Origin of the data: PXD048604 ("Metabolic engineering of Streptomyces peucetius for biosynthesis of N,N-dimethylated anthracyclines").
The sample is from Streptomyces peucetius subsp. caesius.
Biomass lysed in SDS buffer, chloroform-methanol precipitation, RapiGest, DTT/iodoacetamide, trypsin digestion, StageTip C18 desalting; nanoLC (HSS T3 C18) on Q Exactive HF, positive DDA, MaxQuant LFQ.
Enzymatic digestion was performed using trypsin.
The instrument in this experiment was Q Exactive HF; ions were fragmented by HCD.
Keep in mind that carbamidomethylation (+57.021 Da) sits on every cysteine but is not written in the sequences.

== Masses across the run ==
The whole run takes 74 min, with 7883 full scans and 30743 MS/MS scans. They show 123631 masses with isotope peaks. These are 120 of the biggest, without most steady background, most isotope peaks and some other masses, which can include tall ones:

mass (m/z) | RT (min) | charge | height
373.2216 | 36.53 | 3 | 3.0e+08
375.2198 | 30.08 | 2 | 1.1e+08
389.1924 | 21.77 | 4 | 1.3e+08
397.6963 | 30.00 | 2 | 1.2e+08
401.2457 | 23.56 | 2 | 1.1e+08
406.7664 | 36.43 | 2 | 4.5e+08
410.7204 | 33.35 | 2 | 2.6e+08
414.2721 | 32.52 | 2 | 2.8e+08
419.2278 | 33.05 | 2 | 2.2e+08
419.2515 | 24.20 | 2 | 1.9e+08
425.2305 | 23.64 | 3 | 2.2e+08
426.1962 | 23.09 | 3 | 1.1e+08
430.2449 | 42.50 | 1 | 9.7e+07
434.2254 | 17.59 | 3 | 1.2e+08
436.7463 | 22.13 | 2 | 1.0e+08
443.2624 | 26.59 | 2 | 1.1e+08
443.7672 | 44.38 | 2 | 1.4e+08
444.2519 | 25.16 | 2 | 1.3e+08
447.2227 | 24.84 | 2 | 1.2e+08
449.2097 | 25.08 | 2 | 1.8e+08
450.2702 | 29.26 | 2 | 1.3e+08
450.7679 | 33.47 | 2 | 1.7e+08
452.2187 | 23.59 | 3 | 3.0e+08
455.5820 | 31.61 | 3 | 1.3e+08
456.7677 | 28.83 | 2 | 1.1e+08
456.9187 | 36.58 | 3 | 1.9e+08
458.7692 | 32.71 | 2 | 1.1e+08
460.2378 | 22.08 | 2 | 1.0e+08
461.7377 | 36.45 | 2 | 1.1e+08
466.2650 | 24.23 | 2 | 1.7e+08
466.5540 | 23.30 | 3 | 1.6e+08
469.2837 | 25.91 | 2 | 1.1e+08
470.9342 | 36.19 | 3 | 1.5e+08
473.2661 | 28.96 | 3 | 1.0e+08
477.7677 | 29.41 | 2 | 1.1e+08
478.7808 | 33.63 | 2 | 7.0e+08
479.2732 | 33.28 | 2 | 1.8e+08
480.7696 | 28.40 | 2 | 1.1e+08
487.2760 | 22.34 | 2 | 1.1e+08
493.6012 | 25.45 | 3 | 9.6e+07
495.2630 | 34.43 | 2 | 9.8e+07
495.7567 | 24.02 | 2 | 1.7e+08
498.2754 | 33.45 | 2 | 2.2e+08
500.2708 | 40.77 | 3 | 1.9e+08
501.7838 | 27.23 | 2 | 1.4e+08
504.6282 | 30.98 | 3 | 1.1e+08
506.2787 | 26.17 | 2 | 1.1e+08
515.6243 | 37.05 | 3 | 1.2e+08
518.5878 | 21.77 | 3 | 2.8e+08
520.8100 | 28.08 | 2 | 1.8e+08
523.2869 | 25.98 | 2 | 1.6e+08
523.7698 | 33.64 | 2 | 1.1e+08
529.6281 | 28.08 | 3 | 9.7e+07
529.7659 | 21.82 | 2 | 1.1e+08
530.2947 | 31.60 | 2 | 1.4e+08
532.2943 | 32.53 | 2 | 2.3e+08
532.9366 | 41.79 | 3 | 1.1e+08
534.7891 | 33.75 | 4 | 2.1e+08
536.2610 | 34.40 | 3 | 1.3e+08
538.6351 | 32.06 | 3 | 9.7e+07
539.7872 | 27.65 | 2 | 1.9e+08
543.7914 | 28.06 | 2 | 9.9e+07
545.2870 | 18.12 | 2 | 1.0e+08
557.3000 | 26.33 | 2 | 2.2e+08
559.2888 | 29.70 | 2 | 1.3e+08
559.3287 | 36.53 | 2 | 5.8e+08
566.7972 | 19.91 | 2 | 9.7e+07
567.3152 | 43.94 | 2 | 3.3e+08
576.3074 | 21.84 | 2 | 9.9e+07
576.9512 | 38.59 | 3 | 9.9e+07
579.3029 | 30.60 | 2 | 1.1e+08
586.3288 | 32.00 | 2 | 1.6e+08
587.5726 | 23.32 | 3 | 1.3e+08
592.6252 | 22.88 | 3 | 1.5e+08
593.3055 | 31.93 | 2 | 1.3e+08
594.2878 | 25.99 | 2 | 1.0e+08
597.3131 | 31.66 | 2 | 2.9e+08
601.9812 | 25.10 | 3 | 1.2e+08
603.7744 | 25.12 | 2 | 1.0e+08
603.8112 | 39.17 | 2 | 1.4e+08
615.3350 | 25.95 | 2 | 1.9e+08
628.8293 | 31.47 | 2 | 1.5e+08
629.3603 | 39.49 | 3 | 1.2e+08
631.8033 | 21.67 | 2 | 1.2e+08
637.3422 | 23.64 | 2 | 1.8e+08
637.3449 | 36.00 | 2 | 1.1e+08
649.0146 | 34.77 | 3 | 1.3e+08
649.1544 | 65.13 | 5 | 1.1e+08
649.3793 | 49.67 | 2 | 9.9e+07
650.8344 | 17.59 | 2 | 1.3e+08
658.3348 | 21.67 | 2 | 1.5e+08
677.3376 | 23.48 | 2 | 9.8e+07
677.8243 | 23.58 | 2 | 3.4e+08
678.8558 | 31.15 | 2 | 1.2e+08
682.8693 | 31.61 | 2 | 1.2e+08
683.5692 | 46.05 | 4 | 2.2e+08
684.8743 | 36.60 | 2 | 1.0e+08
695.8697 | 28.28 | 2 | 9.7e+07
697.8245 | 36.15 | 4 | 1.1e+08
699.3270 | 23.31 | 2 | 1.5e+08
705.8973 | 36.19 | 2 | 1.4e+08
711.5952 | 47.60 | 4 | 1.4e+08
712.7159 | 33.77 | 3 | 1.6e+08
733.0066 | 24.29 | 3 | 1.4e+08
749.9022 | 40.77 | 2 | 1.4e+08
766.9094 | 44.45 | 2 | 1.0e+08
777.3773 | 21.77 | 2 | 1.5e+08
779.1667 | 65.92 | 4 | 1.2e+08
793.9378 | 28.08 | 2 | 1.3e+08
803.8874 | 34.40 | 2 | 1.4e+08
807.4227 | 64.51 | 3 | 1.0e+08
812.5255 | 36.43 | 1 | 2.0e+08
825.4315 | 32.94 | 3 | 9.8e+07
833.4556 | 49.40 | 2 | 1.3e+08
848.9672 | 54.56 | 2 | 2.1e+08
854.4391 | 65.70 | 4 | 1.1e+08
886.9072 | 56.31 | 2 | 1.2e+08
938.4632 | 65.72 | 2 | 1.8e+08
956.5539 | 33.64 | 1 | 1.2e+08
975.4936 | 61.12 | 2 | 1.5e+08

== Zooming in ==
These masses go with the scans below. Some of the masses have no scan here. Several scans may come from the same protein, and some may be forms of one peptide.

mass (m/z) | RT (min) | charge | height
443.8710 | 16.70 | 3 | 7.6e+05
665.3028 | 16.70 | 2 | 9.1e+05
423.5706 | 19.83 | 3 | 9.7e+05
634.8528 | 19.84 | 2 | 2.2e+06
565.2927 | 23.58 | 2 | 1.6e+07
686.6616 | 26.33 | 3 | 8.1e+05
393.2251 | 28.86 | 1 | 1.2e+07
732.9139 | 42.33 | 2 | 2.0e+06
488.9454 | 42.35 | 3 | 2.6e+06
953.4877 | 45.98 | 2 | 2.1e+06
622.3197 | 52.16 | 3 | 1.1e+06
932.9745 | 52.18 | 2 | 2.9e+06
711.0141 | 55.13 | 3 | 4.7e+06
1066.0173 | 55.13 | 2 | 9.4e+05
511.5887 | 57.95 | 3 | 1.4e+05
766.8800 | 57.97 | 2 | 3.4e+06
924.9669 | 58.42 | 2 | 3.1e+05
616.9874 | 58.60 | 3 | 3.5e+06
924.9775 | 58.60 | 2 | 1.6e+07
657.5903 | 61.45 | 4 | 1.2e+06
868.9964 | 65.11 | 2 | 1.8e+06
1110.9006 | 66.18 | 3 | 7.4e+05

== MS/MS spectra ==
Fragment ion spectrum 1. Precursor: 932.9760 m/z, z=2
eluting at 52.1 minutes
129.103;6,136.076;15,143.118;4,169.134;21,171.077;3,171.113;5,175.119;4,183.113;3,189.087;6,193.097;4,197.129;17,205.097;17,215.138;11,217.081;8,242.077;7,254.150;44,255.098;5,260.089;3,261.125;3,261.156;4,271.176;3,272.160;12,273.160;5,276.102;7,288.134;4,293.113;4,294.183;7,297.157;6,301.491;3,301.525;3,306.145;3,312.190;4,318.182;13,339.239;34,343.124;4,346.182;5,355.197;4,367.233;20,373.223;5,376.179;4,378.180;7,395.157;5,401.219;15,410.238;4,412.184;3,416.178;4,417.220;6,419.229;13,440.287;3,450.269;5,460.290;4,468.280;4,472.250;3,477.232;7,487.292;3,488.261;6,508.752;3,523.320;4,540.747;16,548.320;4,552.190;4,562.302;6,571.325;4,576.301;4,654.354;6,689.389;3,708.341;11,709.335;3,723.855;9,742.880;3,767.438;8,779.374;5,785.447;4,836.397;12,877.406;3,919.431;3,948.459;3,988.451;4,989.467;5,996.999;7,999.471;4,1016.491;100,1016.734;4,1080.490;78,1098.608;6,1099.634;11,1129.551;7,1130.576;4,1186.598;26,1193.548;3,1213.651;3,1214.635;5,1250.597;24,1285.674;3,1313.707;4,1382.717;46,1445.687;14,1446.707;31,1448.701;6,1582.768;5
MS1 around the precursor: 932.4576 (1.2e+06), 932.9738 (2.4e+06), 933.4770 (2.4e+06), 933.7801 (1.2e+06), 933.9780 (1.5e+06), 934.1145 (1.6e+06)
Labelled peaks: 175.119 = y1 +R; 346.182 = y3 +GN; 417.220 = y4 +A; 488.261 = y5 +A; 708.341 = y7 +GY; 779.374 = y8 +A; 836.397 = y9 +G; 1080.490 = y11 +PM[Oxidation]; 540.747 = y11(2+); 1250.597 = y13 +GL; 1446.707 = y15 +PV; 723.855 = y15(2+); 205.097 = b2 +FG; 318.182 = b3 +L; 419.229 = b4 +T; 785.447 = b8; 1214.635 = b13; 1448.701 = b15 +YA; 919.431 = y10-CH4SO; 1016.491 = y11-CH4SO; 508.752 = y11-CH4SO(2+); 1186.598 = y13-CH4SO; 1382.717 = y15-CH4SO; 401.219 = b4-H2O; 654.354 = b7-H2O; 767.438 = b8-H2O; 254.150 = int PVG; 272.160 = int GLT; 276.102 = int M[Oxidation]GA; 294.183 = int LTP-H2O; 306.145 = int YAA; 312.190 = int LTP; 355.197 = int TPVG; 367.233 = int PVGL; 136.076 = immonium Y
Peptide: FGLTPVGLPM[Oxidation]GAGYAAGNR
ID confidence: 99%

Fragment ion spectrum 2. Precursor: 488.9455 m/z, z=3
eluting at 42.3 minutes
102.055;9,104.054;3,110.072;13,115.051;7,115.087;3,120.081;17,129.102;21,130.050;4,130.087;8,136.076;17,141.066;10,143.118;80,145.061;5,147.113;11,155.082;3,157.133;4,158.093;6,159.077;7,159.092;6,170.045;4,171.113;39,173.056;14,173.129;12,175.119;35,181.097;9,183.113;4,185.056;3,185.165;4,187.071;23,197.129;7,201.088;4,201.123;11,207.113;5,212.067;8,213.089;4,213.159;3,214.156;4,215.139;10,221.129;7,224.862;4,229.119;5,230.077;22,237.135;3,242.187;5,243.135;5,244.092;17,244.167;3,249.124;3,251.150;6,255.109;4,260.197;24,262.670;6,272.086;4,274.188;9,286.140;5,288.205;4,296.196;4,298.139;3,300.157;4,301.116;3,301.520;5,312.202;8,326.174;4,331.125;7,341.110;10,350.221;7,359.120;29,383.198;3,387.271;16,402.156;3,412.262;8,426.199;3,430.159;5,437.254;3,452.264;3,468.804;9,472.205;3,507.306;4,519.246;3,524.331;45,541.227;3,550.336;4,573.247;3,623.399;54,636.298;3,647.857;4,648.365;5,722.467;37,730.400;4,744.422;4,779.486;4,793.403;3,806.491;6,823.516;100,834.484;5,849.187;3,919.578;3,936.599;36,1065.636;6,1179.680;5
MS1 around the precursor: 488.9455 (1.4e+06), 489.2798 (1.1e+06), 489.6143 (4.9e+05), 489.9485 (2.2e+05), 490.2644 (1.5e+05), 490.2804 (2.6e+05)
Labelled peaks: 175.119 = y1 +R; 274.188 = y2 +V; 387.271 = y3 +L; 524.331 = y4 +H; 262.670 = y4(2+); 623.399 = y5 +V; 312.202 = y5(2+); 722.467 = y6 +V; 823.516 = y7 +T; 412.262 = y7(2+); 936.599 = y8 +I; 468.804 = y8(2+); 1065.636 = y9 +E; 1179.680 = y11 +GG; 647.857 = y12(2+) +D; 171.113 = b2 +VA; 286.140 = b3 +D; 158.093 = y1-NH3; 507.306 = y4-NH3; 806.491 = y7-NH3; 919.578 = y8-NH3; 143.118 = a2; 115.051 = int GG; 145.061 = int DG-CO; 159.077 = int AD-CO; 173.056 = int DG; 173.129 = int TV-CO; 183.113 = int TV-H2O; 185.165 = int LV-CO; 187.071 = int AD; 197.129 = int IT-H2O; 201.123 = int TV; 213.159 = int LV; 215.139 = int IT; 230.077 = int DGG; 237.135 = int VH; 243.135 = int EI; 244.092 = int ADG; 251.150 = int HL; 300.157 = int GEI; 301.116 = int ADGG; 350.221 = int VHL; 359.120 = int DGGE; 437.254 = int TVVH; 102.055 = immonium E; 110.072 = immonium H
Peptide: VADGGEITVVHLVR
ID confidence: 99%

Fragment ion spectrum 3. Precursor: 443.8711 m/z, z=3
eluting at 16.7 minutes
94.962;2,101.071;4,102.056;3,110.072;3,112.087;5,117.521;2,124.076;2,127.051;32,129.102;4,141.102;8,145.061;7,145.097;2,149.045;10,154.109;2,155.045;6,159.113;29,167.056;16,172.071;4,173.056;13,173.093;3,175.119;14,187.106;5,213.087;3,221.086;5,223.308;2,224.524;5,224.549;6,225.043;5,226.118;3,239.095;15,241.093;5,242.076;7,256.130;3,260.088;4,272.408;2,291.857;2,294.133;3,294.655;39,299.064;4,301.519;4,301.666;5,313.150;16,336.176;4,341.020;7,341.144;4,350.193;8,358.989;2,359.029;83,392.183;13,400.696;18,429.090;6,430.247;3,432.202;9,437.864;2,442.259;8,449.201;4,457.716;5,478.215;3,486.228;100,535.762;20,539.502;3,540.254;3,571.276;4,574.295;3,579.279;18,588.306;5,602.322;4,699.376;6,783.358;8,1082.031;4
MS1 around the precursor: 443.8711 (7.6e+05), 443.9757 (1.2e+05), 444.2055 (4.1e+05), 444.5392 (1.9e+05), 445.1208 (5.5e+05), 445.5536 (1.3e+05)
Labelled peaks: 175.119 = y1 +R; 432.202 = y3 +PC; 588.306 = y4 +R; 294.655 = y4(2+); 400.696 = y6(2+) +PD; 457.716 = y7(2+) +N; 486.228 = y8(2+) +G; 535.762 = y9(2+) +V; 579.279 = y10(2+) +S; 173.056 = b2 +GD; 260.088 = b3 +S; 571.276 = y4-NH3; 783.358 = y6-NH3; 392.183 = y6-NH3(2+); 449.201 = y7-NH3(2+); 155.045 = b2-H2O; 242.076 = b3-H2O; 341.144 = b4-H2O; 145.061 = a2; 437.864 = parent-H2O(3+); 159.113 = int SV-CO; 172.071 = int GN; 187.106 = int SV; 213.087 = int PD; 112.087 = immonium R-NH3
Peptide: GDSVGNPDRPCR
ID confidence: 99%

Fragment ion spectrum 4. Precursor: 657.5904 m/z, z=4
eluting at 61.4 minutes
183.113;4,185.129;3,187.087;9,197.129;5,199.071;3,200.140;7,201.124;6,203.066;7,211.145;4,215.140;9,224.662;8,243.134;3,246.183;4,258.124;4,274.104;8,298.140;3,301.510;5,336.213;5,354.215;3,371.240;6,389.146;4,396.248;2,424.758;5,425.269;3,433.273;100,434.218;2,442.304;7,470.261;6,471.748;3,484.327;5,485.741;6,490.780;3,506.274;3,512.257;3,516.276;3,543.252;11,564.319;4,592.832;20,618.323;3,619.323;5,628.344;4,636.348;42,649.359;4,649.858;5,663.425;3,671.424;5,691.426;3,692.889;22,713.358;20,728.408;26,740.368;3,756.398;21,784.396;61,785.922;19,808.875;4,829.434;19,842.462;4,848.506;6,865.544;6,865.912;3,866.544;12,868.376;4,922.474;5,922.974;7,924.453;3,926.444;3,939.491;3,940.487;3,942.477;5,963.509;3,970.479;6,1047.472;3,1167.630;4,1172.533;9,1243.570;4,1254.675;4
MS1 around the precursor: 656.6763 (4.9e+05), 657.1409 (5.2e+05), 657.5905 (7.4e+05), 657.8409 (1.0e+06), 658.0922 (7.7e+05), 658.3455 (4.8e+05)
Labelled peaks: 371.240 = y3 +PVR; 484.327 = y4 +L; 865.544 = y8; 433.273 = y8(2+); 564.319 = y10(2+) +FD; 592.832 = y11(2+) +G; 636.348 = y12(2+) +S; 692.889 = y13(2+) +L; 728.408 = y14(2+) +A; 785.922 = y15(2+) +D; 829.434 = y16(2+) +S; 922.474 = y17(2+) +W; 543.252 = b5; 713.358 = b7 +LG; 784.396 = b8 +A; 970.479 = b9 +W; 485.741 = b9(2+); 1172.533 = b11 +SD; 1243.570 = b12 +A; 354.215 = y3-NH3; 396.248 = y7-NH3(2+); 848.506 = y8-NH3; 424.758 = y8-NH3(2+); 1167.630 = y11-NH3; 756.398 = a8; 942.477 = a9; 183.113 = int LS-H2O; 185.129 = int AL; 197.129 = int PV; 201.124 = int LS; 203.066 = int SD; 211.145 = int LP; 258.124 = int AW; 274.104 = int SDA; 389.146 = int WSD; 922.974 = y17(2+) M+1
Peptide: DREAALGAWSDALSGFDGPARLPVR
ID confidence: 99%

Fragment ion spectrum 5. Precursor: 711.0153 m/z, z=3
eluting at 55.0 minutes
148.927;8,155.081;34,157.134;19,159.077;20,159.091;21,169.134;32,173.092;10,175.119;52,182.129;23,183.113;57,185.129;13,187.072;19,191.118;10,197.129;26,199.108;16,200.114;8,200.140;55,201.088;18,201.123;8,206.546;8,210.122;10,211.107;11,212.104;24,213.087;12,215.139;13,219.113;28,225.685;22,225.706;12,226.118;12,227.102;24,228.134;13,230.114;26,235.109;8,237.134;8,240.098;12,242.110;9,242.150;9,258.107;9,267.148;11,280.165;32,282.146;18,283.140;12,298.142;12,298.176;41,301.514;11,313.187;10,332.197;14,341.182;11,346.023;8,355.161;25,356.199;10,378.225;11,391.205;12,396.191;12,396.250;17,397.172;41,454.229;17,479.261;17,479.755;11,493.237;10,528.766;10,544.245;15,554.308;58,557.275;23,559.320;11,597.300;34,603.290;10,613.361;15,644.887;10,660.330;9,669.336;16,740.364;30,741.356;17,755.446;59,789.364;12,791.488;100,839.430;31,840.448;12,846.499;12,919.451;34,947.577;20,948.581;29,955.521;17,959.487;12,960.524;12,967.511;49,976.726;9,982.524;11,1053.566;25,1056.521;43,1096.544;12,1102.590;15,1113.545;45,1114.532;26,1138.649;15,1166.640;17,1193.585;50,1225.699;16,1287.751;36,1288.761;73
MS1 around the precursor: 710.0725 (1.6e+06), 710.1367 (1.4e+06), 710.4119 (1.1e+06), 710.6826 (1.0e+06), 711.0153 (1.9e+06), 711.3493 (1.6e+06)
Labelled peaks: 175.119 = y1 +R; 554.308 = y4 +HLE; 669.336 = y5 +D; 740.364 = y6 +A; 839.430 = y7 +V; 967.511 = y8 +Q; 1096.544 = y9 +E; 1193.585 = y10 +P; 597.300 = y10(2+); 228.134 = b2 +QV; 210.122 = b2-H2O; 211.107 = b2-NH3; 282.146 = b3-NH3; 396.191 = b4-H2O; 397.172 = b4-NH3; 544.245 = b5-NH3; 200.140 = a2; 212.104 = int AGT-H2O; 230.114 = int AGT; 355.161 = int PEQ; 454.229 = int PEQV
Peptide: QVADFFAGTPEQVADHLER with an M+1 precursor
ID confidence: 99%

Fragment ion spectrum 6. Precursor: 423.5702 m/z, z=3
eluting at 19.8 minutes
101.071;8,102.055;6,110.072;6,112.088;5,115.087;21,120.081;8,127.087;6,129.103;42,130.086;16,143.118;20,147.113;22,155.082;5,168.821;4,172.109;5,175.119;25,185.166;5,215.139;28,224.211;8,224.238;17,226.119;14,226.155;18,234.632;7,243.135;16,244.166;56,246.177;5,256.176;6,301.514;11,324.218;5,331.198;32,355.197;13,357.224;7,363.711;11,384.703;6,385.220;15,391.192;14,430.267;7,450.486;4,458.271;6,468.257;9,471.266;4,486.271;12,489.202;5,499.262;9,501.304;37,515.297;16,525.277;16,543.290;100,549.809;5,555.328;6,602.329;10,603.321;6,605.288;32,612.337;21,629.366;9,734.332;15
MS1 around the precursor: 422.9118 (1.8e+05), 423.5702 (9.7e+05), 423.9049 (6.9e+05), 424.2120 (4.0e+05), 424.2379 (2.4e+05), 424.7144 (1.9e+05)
Labelled peaks: 147.113 = y1 +K; 244.166 = y2 +P; 331.198 = y3 +S; 430.267 = y4 +V; 501.304 = y5 +A; 629.366 = y6 +Q; 363.711 = y7(2+) +P; 256.176 = b2 +RV; 385.220 = b3 +E; 486.271 = b4 +T; 543.290 = b5 +G; 384.703 = b7(2+) +PQ; 129.103 = y1-H2O; 130.086 = y1-NH3; 226.155 = y2-H2O; 612.337 = y6-NH3; 355.197 = y7-NH3(2+); 120.081 = b2-NH3(2+); 468.257 = b4-H2O; 234.632 = b4-H2O(2+); 525.277 = b5-H2O; 357.224 = a3; 458.271 = a4; 515.297 = a5; 127.087 = int GP-CO; 155.082 = int GP; 226.119 = int PQ; 101.071 = immonium Q; 102.055 = immonium E; 112.088 = immonium R-NH3
Peptide: RVETGPQAVSPK
ID confidence: 99%

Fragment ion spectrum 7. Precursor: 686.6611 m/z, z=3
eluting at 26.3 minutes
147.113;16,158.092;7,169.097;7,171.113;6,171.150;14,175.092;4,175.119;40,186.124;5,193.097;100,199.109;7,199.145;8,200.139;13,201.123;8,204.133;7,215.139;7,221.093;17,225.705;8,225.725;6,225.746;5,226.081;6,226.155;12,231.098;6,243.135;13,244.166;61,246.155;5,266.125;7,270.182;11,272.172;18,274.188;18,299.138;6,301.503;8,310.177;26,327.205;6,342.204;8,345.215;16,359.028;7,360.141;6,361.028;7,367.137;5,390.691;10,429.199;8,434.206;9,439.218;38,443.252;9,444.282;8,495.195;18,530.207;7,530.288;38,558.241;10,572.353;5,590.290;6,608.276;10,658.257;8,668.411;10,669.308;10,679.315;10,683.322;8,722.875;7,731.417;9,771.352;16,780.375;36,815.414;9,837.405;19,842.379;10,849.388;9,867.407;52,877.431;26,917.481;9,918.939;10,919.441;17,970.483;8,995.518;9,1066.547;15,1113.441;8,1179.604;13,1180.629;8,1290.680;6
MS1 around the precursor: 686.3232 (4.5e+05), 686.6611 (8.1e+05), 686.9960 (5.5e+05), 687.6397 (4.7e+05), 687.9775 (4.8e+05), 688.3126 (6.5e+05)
Labelled peaks: 147.113 = y1 +K; 310.177 = y2 +Y; 439.218 = y3 +E; 669.308 = y5 +TE; 867.407 = y7 +PT; 434.206 = y7(2+); 995.518 = y8 +K; 1066.547 = y9 +A; 1179.604 = y10 +I; 722.875 = y12(2+) +HQ; 780.375 = y13(2+) +D; 837.405 = y15(2+) +GG; 918.939 = y16(2+) +Y; 221.093 = b2 +GY; 849.388 = y7-H2O; 1290.680 = y11-NH3; 193.097 = a2; 360.141 = int TEE; 367.137 = int GGDH; 429.199 = int PTTE; 558.241 = int PTTEE; 919.441 = y16(2+) M+1
Peptide: GYYGGDHQIAKPTTEEYK with an M+1 precursor
ID confidence: 99%

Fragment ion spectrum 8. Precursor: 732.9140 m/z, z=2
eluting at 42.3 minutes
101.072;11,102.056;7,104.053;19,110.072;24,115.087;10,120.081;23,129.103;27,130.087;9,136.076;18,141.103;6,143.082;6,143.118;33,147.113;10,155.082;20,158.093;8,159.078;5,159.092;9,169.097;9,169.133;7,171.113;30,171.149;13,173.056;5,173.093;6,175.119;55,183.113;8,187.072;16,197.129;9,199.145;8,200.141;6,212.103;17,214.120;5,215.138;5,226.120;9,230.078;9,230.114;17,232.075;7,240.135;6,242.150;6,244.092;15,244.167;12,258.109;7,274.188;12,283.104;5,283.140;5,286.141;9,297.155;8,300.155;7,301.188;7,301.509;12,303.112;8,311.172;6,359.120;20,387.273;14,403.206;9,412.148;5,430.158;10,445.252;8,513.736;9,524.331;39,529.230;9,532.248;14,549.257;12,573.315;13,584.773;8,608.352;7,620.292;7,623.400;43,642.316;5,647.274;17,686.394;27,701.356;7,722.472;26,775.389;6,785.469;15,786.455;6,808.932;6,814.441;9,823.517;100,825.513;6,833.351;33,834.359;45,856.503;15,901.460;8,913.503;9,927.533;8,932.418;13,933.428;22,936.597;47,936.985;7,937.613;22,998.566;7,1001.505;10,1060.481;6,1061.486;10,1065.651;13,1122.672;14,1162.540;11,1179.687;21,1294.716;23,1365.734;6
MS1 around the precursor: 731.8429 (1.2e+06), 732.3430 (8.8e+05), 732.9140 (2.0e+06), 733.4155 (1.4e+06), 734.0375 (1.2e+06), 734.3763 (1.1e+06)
Same neutral mass as scan 2, in a different charge state and at about the same time. Shared peaks include that scan's y3, y4, y5, y6, y7, y8, y9 and y11.
Labelled peaks: 175.119 = y1 +R; 274.188 = y2 +V; 387.273 = y3 +L; 524.331 = y4 +H; 623.400 = y5 +V; 722.472 = y6 +V; 823.517 = y7 +T; 936.597 = y8 +I; 1065.651 = y9 +E; 1122.672 = y10 +G; 1179.687 = y11 +G; 1294.716 = y12 +D; 171.113 = b2 +VA; 286.141 = b3 +D; 529.230 = b6 +GGE; 642.316 = b7 +I; 158.093 = y1-NH3; 143.118 = a2; 230.078 = int DGG; 244.092 = int ADG; 300.155 = int GEI; 359.120 = int DGGE; 102.056 = immonium E; 110.072 = immonium H
Peptide: VADGGEITVVHLVR
ID confidence: 99%

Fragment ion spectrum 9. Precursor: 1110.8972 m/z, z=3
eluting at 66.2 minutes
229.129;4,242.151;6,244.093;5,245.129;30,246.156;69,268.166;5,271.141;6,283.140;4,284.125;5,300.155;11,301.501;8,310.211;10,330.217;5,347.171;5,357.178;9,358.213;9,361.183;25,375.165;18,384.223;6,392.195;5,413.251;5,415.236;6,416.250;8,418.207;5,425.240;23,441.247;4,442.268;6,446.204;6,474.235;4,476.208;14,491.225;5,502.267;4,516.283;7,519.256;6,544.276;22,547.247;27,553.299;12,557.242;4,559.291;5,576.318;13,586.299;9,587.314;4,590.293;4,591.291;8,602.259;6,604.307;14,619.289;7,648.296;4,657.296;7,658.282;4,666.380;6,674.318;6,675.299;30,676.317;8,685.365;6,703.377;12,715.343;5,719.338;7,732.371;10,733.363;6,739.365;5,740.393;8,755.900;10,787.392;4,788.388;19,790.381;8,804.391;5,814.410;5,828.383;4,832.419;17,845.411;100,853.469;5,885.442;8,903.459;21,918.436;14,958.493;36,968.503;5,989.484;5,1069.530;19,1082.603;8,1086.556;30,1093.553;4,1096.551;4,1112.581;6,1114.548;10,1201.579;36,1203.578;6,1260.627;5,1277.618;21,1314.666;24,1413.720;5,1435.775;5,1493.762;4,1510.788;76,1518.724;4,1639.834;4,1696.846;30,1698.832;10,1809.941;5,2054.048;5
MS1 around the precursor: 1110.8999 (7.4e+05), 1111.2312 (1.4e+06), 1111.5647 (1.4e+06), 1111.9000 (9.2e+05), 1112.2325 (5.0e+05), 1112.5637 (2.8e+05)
Labelled peaks: 246.156 = y2 +AR; 361.183 = y3 +D; 476.208 = y4 +D; 547.247 = y5 +A; 675.299 = y6 +Q; 788.388 = y7 +L; 845.411 = y8 +G; 958.493 = y9 +L; 1086.556 = y10 +Q; 1201.579 = y11 +D; 1314.666 = y12 +L; 1413.720 = y13 +V; 1510.788 = y14 +P; 755.900 = y14(2+); 1639.834 = y15 +E; 1696.846 = y16 +G; 1809.941 = y17 +I; 2054.048 = y19 +PF; 384.223 = b5; 441.247 = b6 +G; 604.307 = b7 +Y; 703.377 = b8 +V; 832.419 = b9 +E; 903.459 = b10 +A; 1114.548 = b12 +PN; 1277.618 = b13 +Y; 229.129 = y2-NH3; 657.296 = y6-H2O; 658.282 = y6-NH3; 828.383 = y8-NH3; 1069.530 = y10-NH3; 1493.762 = y14-NH3; 586.299 = b7-H2O; 685.365 = b8-H2O; 814.410 = b9-H2O; 885.442 = b10-H2O; 1096.551 = b12-H2O; 413.251 = a6; 576.318 = a7; 242.151 = int QL; 244.093 = int DQ; 245.129 = int PF; 283.140 = int APN; 284.125 = int GEP; 300.155 = int VEA; 310.211 = int PVL; 357.178 = int LDQ; 358.213 = int PFI; 375.165 = int PNY; 415.236 = int PFIG; 425.240 = int PVLD; 446.204 = int APNY; 544.276 = int PFIGE; 553.299 = int PVLDQ; 619.289 = int PNYPF; 666.380 = int PVLDQL; 732.371 = int PNYPFI
Peptide: ALAGAGYVEAPNYPFIGEPVLDQLGLQADDAR
ID confidence: 99%

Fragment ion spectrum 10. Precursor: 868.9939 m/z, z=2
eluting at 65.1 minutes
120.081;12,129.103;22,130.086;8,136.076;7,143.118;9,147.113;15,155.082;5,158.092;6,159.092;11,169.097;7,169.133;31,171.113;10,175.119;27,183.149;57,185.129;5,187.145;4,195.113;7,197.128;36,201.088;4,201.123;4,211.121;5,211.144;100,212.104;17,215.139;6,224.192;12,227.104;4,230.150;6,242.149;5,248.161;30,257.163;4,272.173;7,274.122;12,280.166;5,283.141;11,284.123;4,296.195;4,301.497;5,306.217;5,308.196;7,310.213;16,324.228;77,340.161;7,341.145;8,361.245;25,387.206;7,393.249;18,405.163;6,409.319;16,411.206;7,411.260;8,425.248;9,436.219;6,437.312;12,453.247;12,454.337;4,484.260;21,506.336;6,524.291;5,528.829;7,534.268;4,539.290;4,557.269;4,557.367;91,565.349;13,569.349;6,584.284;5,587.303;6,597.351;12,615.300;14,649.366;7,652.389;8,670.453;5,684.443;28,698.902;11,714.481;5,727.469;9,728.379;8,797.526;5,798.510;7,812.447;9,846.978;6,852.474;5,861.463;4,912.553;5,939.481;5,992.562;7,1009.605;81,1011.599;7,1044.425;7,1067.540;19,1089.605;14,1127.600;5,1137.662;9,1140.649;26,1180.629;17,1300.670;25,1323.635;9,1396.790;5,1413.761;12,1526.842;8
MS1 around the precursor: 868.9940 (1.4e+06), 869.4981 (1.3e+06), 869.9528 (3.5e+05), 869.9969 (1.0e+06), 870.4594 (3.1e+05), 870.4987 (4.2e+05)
Labelled peaks: 147.113 = y1 +K; 248.161 = y2 +T; 361.245 = y3 +L; 557.367 = y5 +PV; 670.453 = y6 +L; 727.469 = y7 +G; 798.510 = y8 +A; 912.553 = y9 +N; 1009.605 = y10 +P; 1140.649 = y11 +M; 1300.670 = y12 +C; 1413.761 = y13 +L; 1526.842 = y14 +L; 812.447 = y15(2+) +P; 211.144 = b2 +IP; 324.228 = b3 +L; 437.312 = b4 +L; 728.379 = b6 +CM; 939.481 = b8 +PN; 1067.540 = b10 +AG; 1180.629 = b11 +L; 129.103 = y1-H2O; 130.086 = y1-NH3; 230.150 = y2-H2O; 306.217 = b3-H2O; 183.149 = a2; 409.319 = a4; 143.118 = int GL-CO; 169.133 = int PV-CO; 171.113 = int GL; 187.145 = int LT-CO; 197.128 = int PV; 212.104 = int PN; 215.139 = int LT; 242.149 = int AGL; 274.122 = int LC; 283.141 = int PNA; 310.213 = int LPV; 340.161 = int PNAG; 387.206 = int LLC; 405.163 = int LCM; 411.260 = int PVLT; 453.247 = int PNAGL; 484.260 = int PLLC; 615.300 = int PLLCM
Peptide: IPLLCMPNAGLPVLTK
ID confidence: 99%

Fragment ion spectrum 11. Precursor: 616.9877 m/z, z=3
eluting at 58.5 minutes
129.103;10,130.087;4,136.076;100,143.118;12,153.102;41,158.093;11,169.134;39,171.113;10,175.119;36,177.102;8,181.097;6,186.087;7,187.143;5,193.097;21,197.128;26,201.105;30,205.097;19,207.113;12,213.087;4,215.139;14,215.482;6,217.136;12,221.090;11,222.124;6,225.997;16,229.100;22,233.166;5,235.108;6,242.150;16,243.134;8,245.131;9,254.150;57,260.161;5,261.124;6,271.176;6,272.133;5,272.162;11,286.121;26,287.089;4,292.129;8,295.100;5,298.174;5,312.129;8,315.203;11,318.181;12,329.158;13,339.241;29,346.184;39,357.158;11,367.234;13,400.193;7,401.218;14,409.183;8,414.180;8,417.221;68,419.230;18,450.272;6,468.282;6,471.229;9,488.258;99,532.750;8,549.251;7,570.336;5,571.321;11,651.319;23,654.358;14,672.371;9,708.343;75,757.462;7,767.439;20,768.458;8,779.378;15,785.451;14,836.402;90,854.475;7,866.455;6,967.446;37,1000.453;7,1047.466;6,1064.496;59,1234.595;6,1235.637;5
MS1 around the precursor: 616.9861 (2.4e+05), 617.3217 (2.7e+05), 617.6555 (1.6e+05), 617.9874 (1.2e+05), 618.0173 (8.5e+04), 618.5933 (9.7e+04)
Compared with scan 1, this peptide measures about 16.00 Da lighter. Shared peaks include scan 1's b8, y1, y3, y4, y5, y7, y8 and y9. Moved by the same mass, divided by the ion's charge: that scan's y11 to 1064.496, y11(2+) to 532.750, y13 to 1234.595.
Labelled peaks: 175.119 = y1 +R; 346.184 = y3 +GN; 417.221 = y4 +A; 488.258 = y5 +A; 651.319 = y6 +Y; 708.343 = y7 +G; 779.378 = y8 +A; 836.402 = y9 +G; 967.446 = y10 +M; 1064.496 = y11 +P; 532.750 = y11(2+); 1234.595 = y13 +GL; 205.097 = b2 +FG; 318.181 = b3 +L; 419.230 = b4 +T; 672.371 = b7 +PVG; 785.451 = b8 +L; 158.093 = y1-NH3; 272.133 = y2-NH3; 329.158 = y3-NH3; 400.193 = y4-NH3; 471.229 = y5-NH3; 1047.466 = y11-NH3; 401.218 = b4-H2O; 654.358 = b7-H2O; 767.439 = b8-H2O; 177.102 = a2; 757.462 = a8; 143.118 = int GL-CO; 169.134 = int PV-CO; 171.113 = int GL; 186.087 = int GAG; 187.143 = int LT-CO; 193.097 = int GY-CO; 197.128 = int PV; 201.105 = int PM-CO; 207.113 = int YA-CO; 215.139 = int LT; 221.090 = int GY; 229.100 = int PM; 235.108 = int YA; 254.150 = int PVG; 272.162 = int GLT; 286.121 = int PMG; 292.129 = int AGY; 298.174 = int TPV; 357.158 = int PMGA; 367.234 = int PVGL; 414.180 = int PMGAG; 136.076 = immonium Y
Peptide: FGLTPVGLPMGAGYAAGNR
ID confidence: 99%

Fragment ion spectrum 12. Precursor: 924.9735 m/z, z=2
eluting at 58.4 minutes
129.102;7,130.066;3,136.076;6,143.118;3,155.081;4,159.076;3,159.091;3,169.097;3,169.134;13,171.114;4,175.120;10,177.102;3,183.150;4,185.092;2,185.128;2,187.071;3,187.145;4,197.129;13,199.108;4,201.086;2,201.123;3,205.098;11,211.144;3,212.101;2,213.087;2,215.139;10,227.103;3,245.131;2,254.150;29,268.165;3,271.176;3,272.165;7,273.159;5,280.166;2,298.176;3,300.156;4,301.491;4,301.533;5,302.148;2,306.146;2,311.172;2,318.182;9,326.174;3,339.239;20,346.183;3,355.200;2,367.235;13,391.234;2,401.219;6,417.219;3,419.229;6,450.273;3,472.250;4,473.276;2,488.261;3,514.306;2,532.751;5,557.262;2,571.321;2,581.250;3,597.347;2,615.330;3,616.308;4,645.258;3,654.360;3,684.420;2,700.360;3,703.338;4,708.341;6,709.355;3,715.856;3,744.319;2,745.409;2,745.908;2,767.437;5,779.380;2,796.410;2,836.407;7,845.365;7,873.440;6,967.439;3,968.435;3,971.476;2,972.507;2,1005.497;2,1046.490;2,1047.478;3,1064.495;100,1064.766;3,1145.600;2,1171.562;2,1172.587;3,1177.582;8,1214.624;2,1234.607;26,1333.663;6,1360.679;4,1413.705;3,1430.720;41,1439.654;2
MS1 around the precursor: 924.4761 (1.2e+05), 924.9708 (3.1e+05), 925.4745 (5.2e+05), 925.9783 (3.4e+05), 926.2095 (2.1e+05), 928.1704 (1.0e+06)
The same neutral mass as scan 11, at another charge and at about the same time. Recurring here: that scan's y5, y7, y8, y9, y10, y11, y11(2+) and y13.
Labelled peaks: 175.120 = y1 +R; 346.183 = y3 +GN; 417.219 = y4 +A; 488.261 = y5 +A; 708.341 = y7 +GY; 779.380 = y8 +A; 836.407 = y9 +G; 967.439 = y10 +M; 1064.495 = y11 +P; 532.751 = y11(2+); 1177.582 = y12 +L; 1234.607 = y13 +G; 1333.663 = y14 +V; 1430.720 = y15 +P; 715.856 = y15(2+); 205.098 = b2 +FG; 318.182 = b3 +L; 419.229 = b4 +T; 1047.478 = y11-NH3; 1413.705 = y15-NH3; 401.219 = b4-H2O; 597.347 = b6-H2O; 654.360 = b7-H2O; 767.437 = b8-H2O; 177.102 = a2; 391.234 = a4; 143.118 = int GL-CO; 169.134 = int PV-CO; 171.114 = int GL; 183.150 = int LP-CO; 187.145 = int LT-CO; 197.129 = int PV; 199.108 = int TP; 211.144 = int LP; 215.139 = int LT; 254.150 = int PVG; 268.165 = int GLP; 280.166 = int TPV-H2O; 298.176 = int TPV; 306.146 = int YAA; 355.200 = int TPVG; 367.235 = int PVGL; 136.076 = immonium Y; 968.435 = y10 M+1
Peptide: FGLTPVGLPMGAGYAAGNR
ID confidence: 99%

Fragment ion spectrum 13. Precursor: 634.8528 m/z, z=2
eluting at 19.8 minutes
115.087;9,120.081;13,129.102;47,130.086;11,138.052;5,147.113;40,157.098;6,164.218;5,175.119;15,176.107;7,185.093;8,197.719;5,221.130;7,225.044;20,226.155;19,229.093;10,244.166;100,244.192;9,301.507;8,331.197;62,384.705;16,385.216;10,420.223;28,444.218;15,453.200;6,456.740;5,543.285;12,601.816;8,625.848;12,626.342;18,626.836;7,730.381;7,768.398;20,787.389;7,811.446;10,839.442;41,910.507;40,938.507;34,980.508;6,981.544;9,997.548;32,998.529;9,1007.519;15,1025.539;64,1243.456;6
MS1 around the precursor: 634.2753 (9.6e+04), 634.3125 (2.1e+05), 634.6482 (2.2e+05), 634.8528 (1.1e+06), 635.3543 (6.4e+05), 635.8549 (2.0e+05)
The same neutral mass as scan 6, in a different charge state and at about the same time. Shared peaks include scan 6's b3, b5, b7(2+), y1, y2 and y3.
Labelled peaks: 147.113 = y1 +K; 244.166 = y2 +P; 331.197 = y3 +S; 385.216 = b3 +RVE; 543.285 = b5 +TG; 768.398 = b7 +PQ; 384.705 = b7(2+); 839.442 = b8 +A; 420.223 = b8(2+); 938.507 = b9 +V; 1025.539 = b10 +S; 129.102 = y1-H2O; 130.086 = y1-NH3; 226.155 = y2-H2O; 1007.519 = b10-H2O; 811.446 = a8; 910.507 = a9; 997.548 = a10; 625.848 = parent-H2O(2+); 626.342 = parent-NH3(2+); 157.098 = int SP-CO; 185.093 = int SP
Peptide: RVETGPQAVSPK
ID confidence: 99%

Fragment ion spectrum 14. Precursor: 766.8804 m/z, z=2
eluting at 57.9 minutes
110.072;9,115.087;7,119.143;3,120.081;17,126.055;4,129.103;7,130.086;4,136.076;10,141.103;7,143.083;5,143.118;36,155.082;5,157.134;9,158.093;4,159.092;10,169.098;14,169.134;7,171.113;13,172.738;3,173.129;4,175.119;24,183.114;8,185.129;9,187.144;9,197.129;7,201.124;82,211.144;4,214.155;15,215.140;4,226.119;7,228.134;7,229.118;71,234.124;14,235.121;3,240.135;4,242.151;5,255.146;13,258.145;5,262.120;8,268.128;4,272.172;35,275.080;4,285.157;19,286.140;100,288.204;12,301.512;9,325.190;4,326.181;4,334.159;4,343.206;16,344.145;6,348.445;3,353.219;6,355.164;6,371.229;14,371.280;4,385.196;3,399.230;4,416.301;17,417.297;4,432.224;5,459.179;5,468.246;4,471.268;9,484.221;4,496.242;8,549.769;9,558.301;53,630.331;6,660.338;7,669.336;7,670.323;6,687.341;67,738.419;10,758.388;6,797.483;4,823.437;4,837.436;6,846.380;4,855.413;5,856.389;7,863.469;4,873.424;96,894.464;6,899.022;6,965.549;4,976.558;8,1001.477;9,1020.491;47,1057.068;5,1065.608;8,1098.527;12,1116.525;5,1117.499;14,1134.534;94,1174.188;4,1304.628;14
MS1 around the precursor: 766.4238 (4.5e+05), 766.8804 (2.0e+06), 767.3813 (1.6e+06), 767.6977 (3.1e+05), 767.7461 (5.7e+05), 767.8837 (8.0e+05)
Labelled peaks: 175.119 = y1 +R; 272.172 = y2 +P; 343.206 = y3 +A; 471.268 = y4 +Q; 558.301 = y5 +S; 687.341 = y6 +E; 873.424 = y7 +W; 1020.491 = y8 +F; 1134.534 = y9 +N; 1304.628 = y11 +GI; 229.118 = b2 +DL; 286.140 = b3 +G; 660.338 = b6 +INF; 158.093 = y1-NH3; 255.146 = y2-NH3; 326.181 = y3-NH3; 669.336 = y6-H2O; 670.323 = y6-NH3; 855.413 = y7-H2O; 856.389 = y7-NH3; 1116.525 = y9-H2O; 1117.499 = y9-NH3; 268.128 = b3-H2O; 496.242 = b5-NH3; 201.124 = a2; 258.145 = a3; 141.103 = int AP-CO; 143.118 = int LG-CO; 169.098 = int AP; 171.113 = int LG; 228.134 = int IN; 234.124 = int NF-CO; 262.120 = int NF; 285.157 = int GIN; 432.224 = int GINF; 120.081 = immonium F; 159.092 = immonium W
Peptide: DLGINFWESQAPR
ID confidence: 99%
Apparently also in the isolation window: DIDDLMLGCGLPGGEQGNNLGR/3 at m/z 767.69, with 344.145 = b3; 630.331 = y6; 758.388 = y7; 1001.477 = y10; 1098.527 = y11

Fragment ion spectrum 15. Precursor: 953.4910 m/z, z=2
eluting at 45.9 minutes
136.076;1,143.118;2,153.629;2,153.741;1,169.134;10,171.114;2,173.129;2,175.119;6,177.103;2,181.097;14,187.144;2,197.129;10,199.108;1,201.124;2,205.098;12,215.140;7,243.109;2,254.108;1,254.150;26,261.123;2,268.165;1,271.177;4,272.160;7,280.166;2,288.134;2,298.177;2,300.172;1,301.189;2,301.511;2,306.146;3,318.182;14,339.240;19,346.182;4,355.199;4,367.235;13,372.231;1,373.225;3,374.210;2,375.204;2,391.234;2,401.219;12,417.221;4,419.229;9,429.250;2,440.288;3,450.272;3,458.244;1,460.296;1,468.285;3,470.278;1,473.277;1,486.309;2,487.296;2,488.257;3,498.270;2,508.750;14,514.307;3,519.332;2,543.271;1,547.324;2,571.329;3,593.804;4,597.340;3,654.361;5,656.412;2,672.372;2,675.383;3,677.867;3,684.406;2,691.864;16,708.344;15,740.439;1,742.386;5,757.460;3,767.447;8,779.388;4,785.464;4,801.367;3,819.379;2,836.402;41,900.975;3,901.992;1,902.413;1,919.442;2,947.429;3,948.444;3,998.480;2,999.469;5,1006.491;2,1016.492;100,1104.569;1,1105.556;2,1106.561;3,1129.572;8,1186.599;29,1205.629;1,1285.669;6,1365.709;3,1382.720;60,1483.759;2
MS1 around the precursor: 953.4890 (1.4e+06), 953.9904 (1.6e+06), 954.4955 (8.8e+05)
Labelled peaks: no ion series assigned
Peptide: no reliable match

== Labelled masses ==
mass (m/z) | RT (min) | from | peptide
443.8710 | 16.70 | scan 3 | GDSVGNPDRPCR
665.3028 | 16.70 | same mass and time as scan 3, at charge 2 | GDSVGNPDRPCR
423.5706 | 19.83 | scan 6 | RVETGPQAVSPK
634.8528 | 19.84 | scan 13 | RVETGPQAVSPK
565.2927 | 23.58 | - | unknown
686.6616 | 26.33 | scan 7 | GYYGGDHQIAKPTTEEYK with an M+1 precursor
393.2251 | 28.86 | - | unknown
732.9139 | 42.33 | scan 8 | VADGGEITVVHLVR
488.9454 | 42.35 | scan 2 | VADGGEITVVHLVR
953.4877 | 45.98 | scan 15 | unknown
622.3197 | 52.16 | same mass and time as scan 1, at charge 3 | FGLTPVGLPM[Oxidation]GAGYAAGNR
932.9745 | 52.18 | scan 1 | FGLTPVGLPM[Oxidation]GAGYAAGNR
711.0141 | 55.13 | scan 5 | QVADFFAGTPEQVADHLER with an M+1 precursor
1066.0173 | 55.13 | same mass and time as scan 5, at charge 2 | QVADFFAGTPEQVADHLER with an M+1 precursor
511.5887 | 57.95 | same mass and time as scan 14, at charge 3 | DLGINFWESQAPR
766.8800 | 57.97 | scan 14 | DLGINFWESQAPR
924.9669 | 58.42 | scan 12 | FGLTPVGLPMGAGYAAGNR
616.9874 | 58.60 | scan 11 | FGLTPVGLPMGAGYAAGNR
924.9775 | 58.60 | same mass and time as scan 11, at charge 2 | FGLTPVGLPMGAGYAAGNR
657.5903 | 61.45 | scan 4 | DREAALGAWSDALSGFDGPARLPVR
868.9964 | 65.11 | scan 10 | IPLLCMPNAGLPVLTK
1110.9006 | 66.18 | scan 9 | ALAGAGYVEAPNYPFIGEPVLDQLGLQADDAR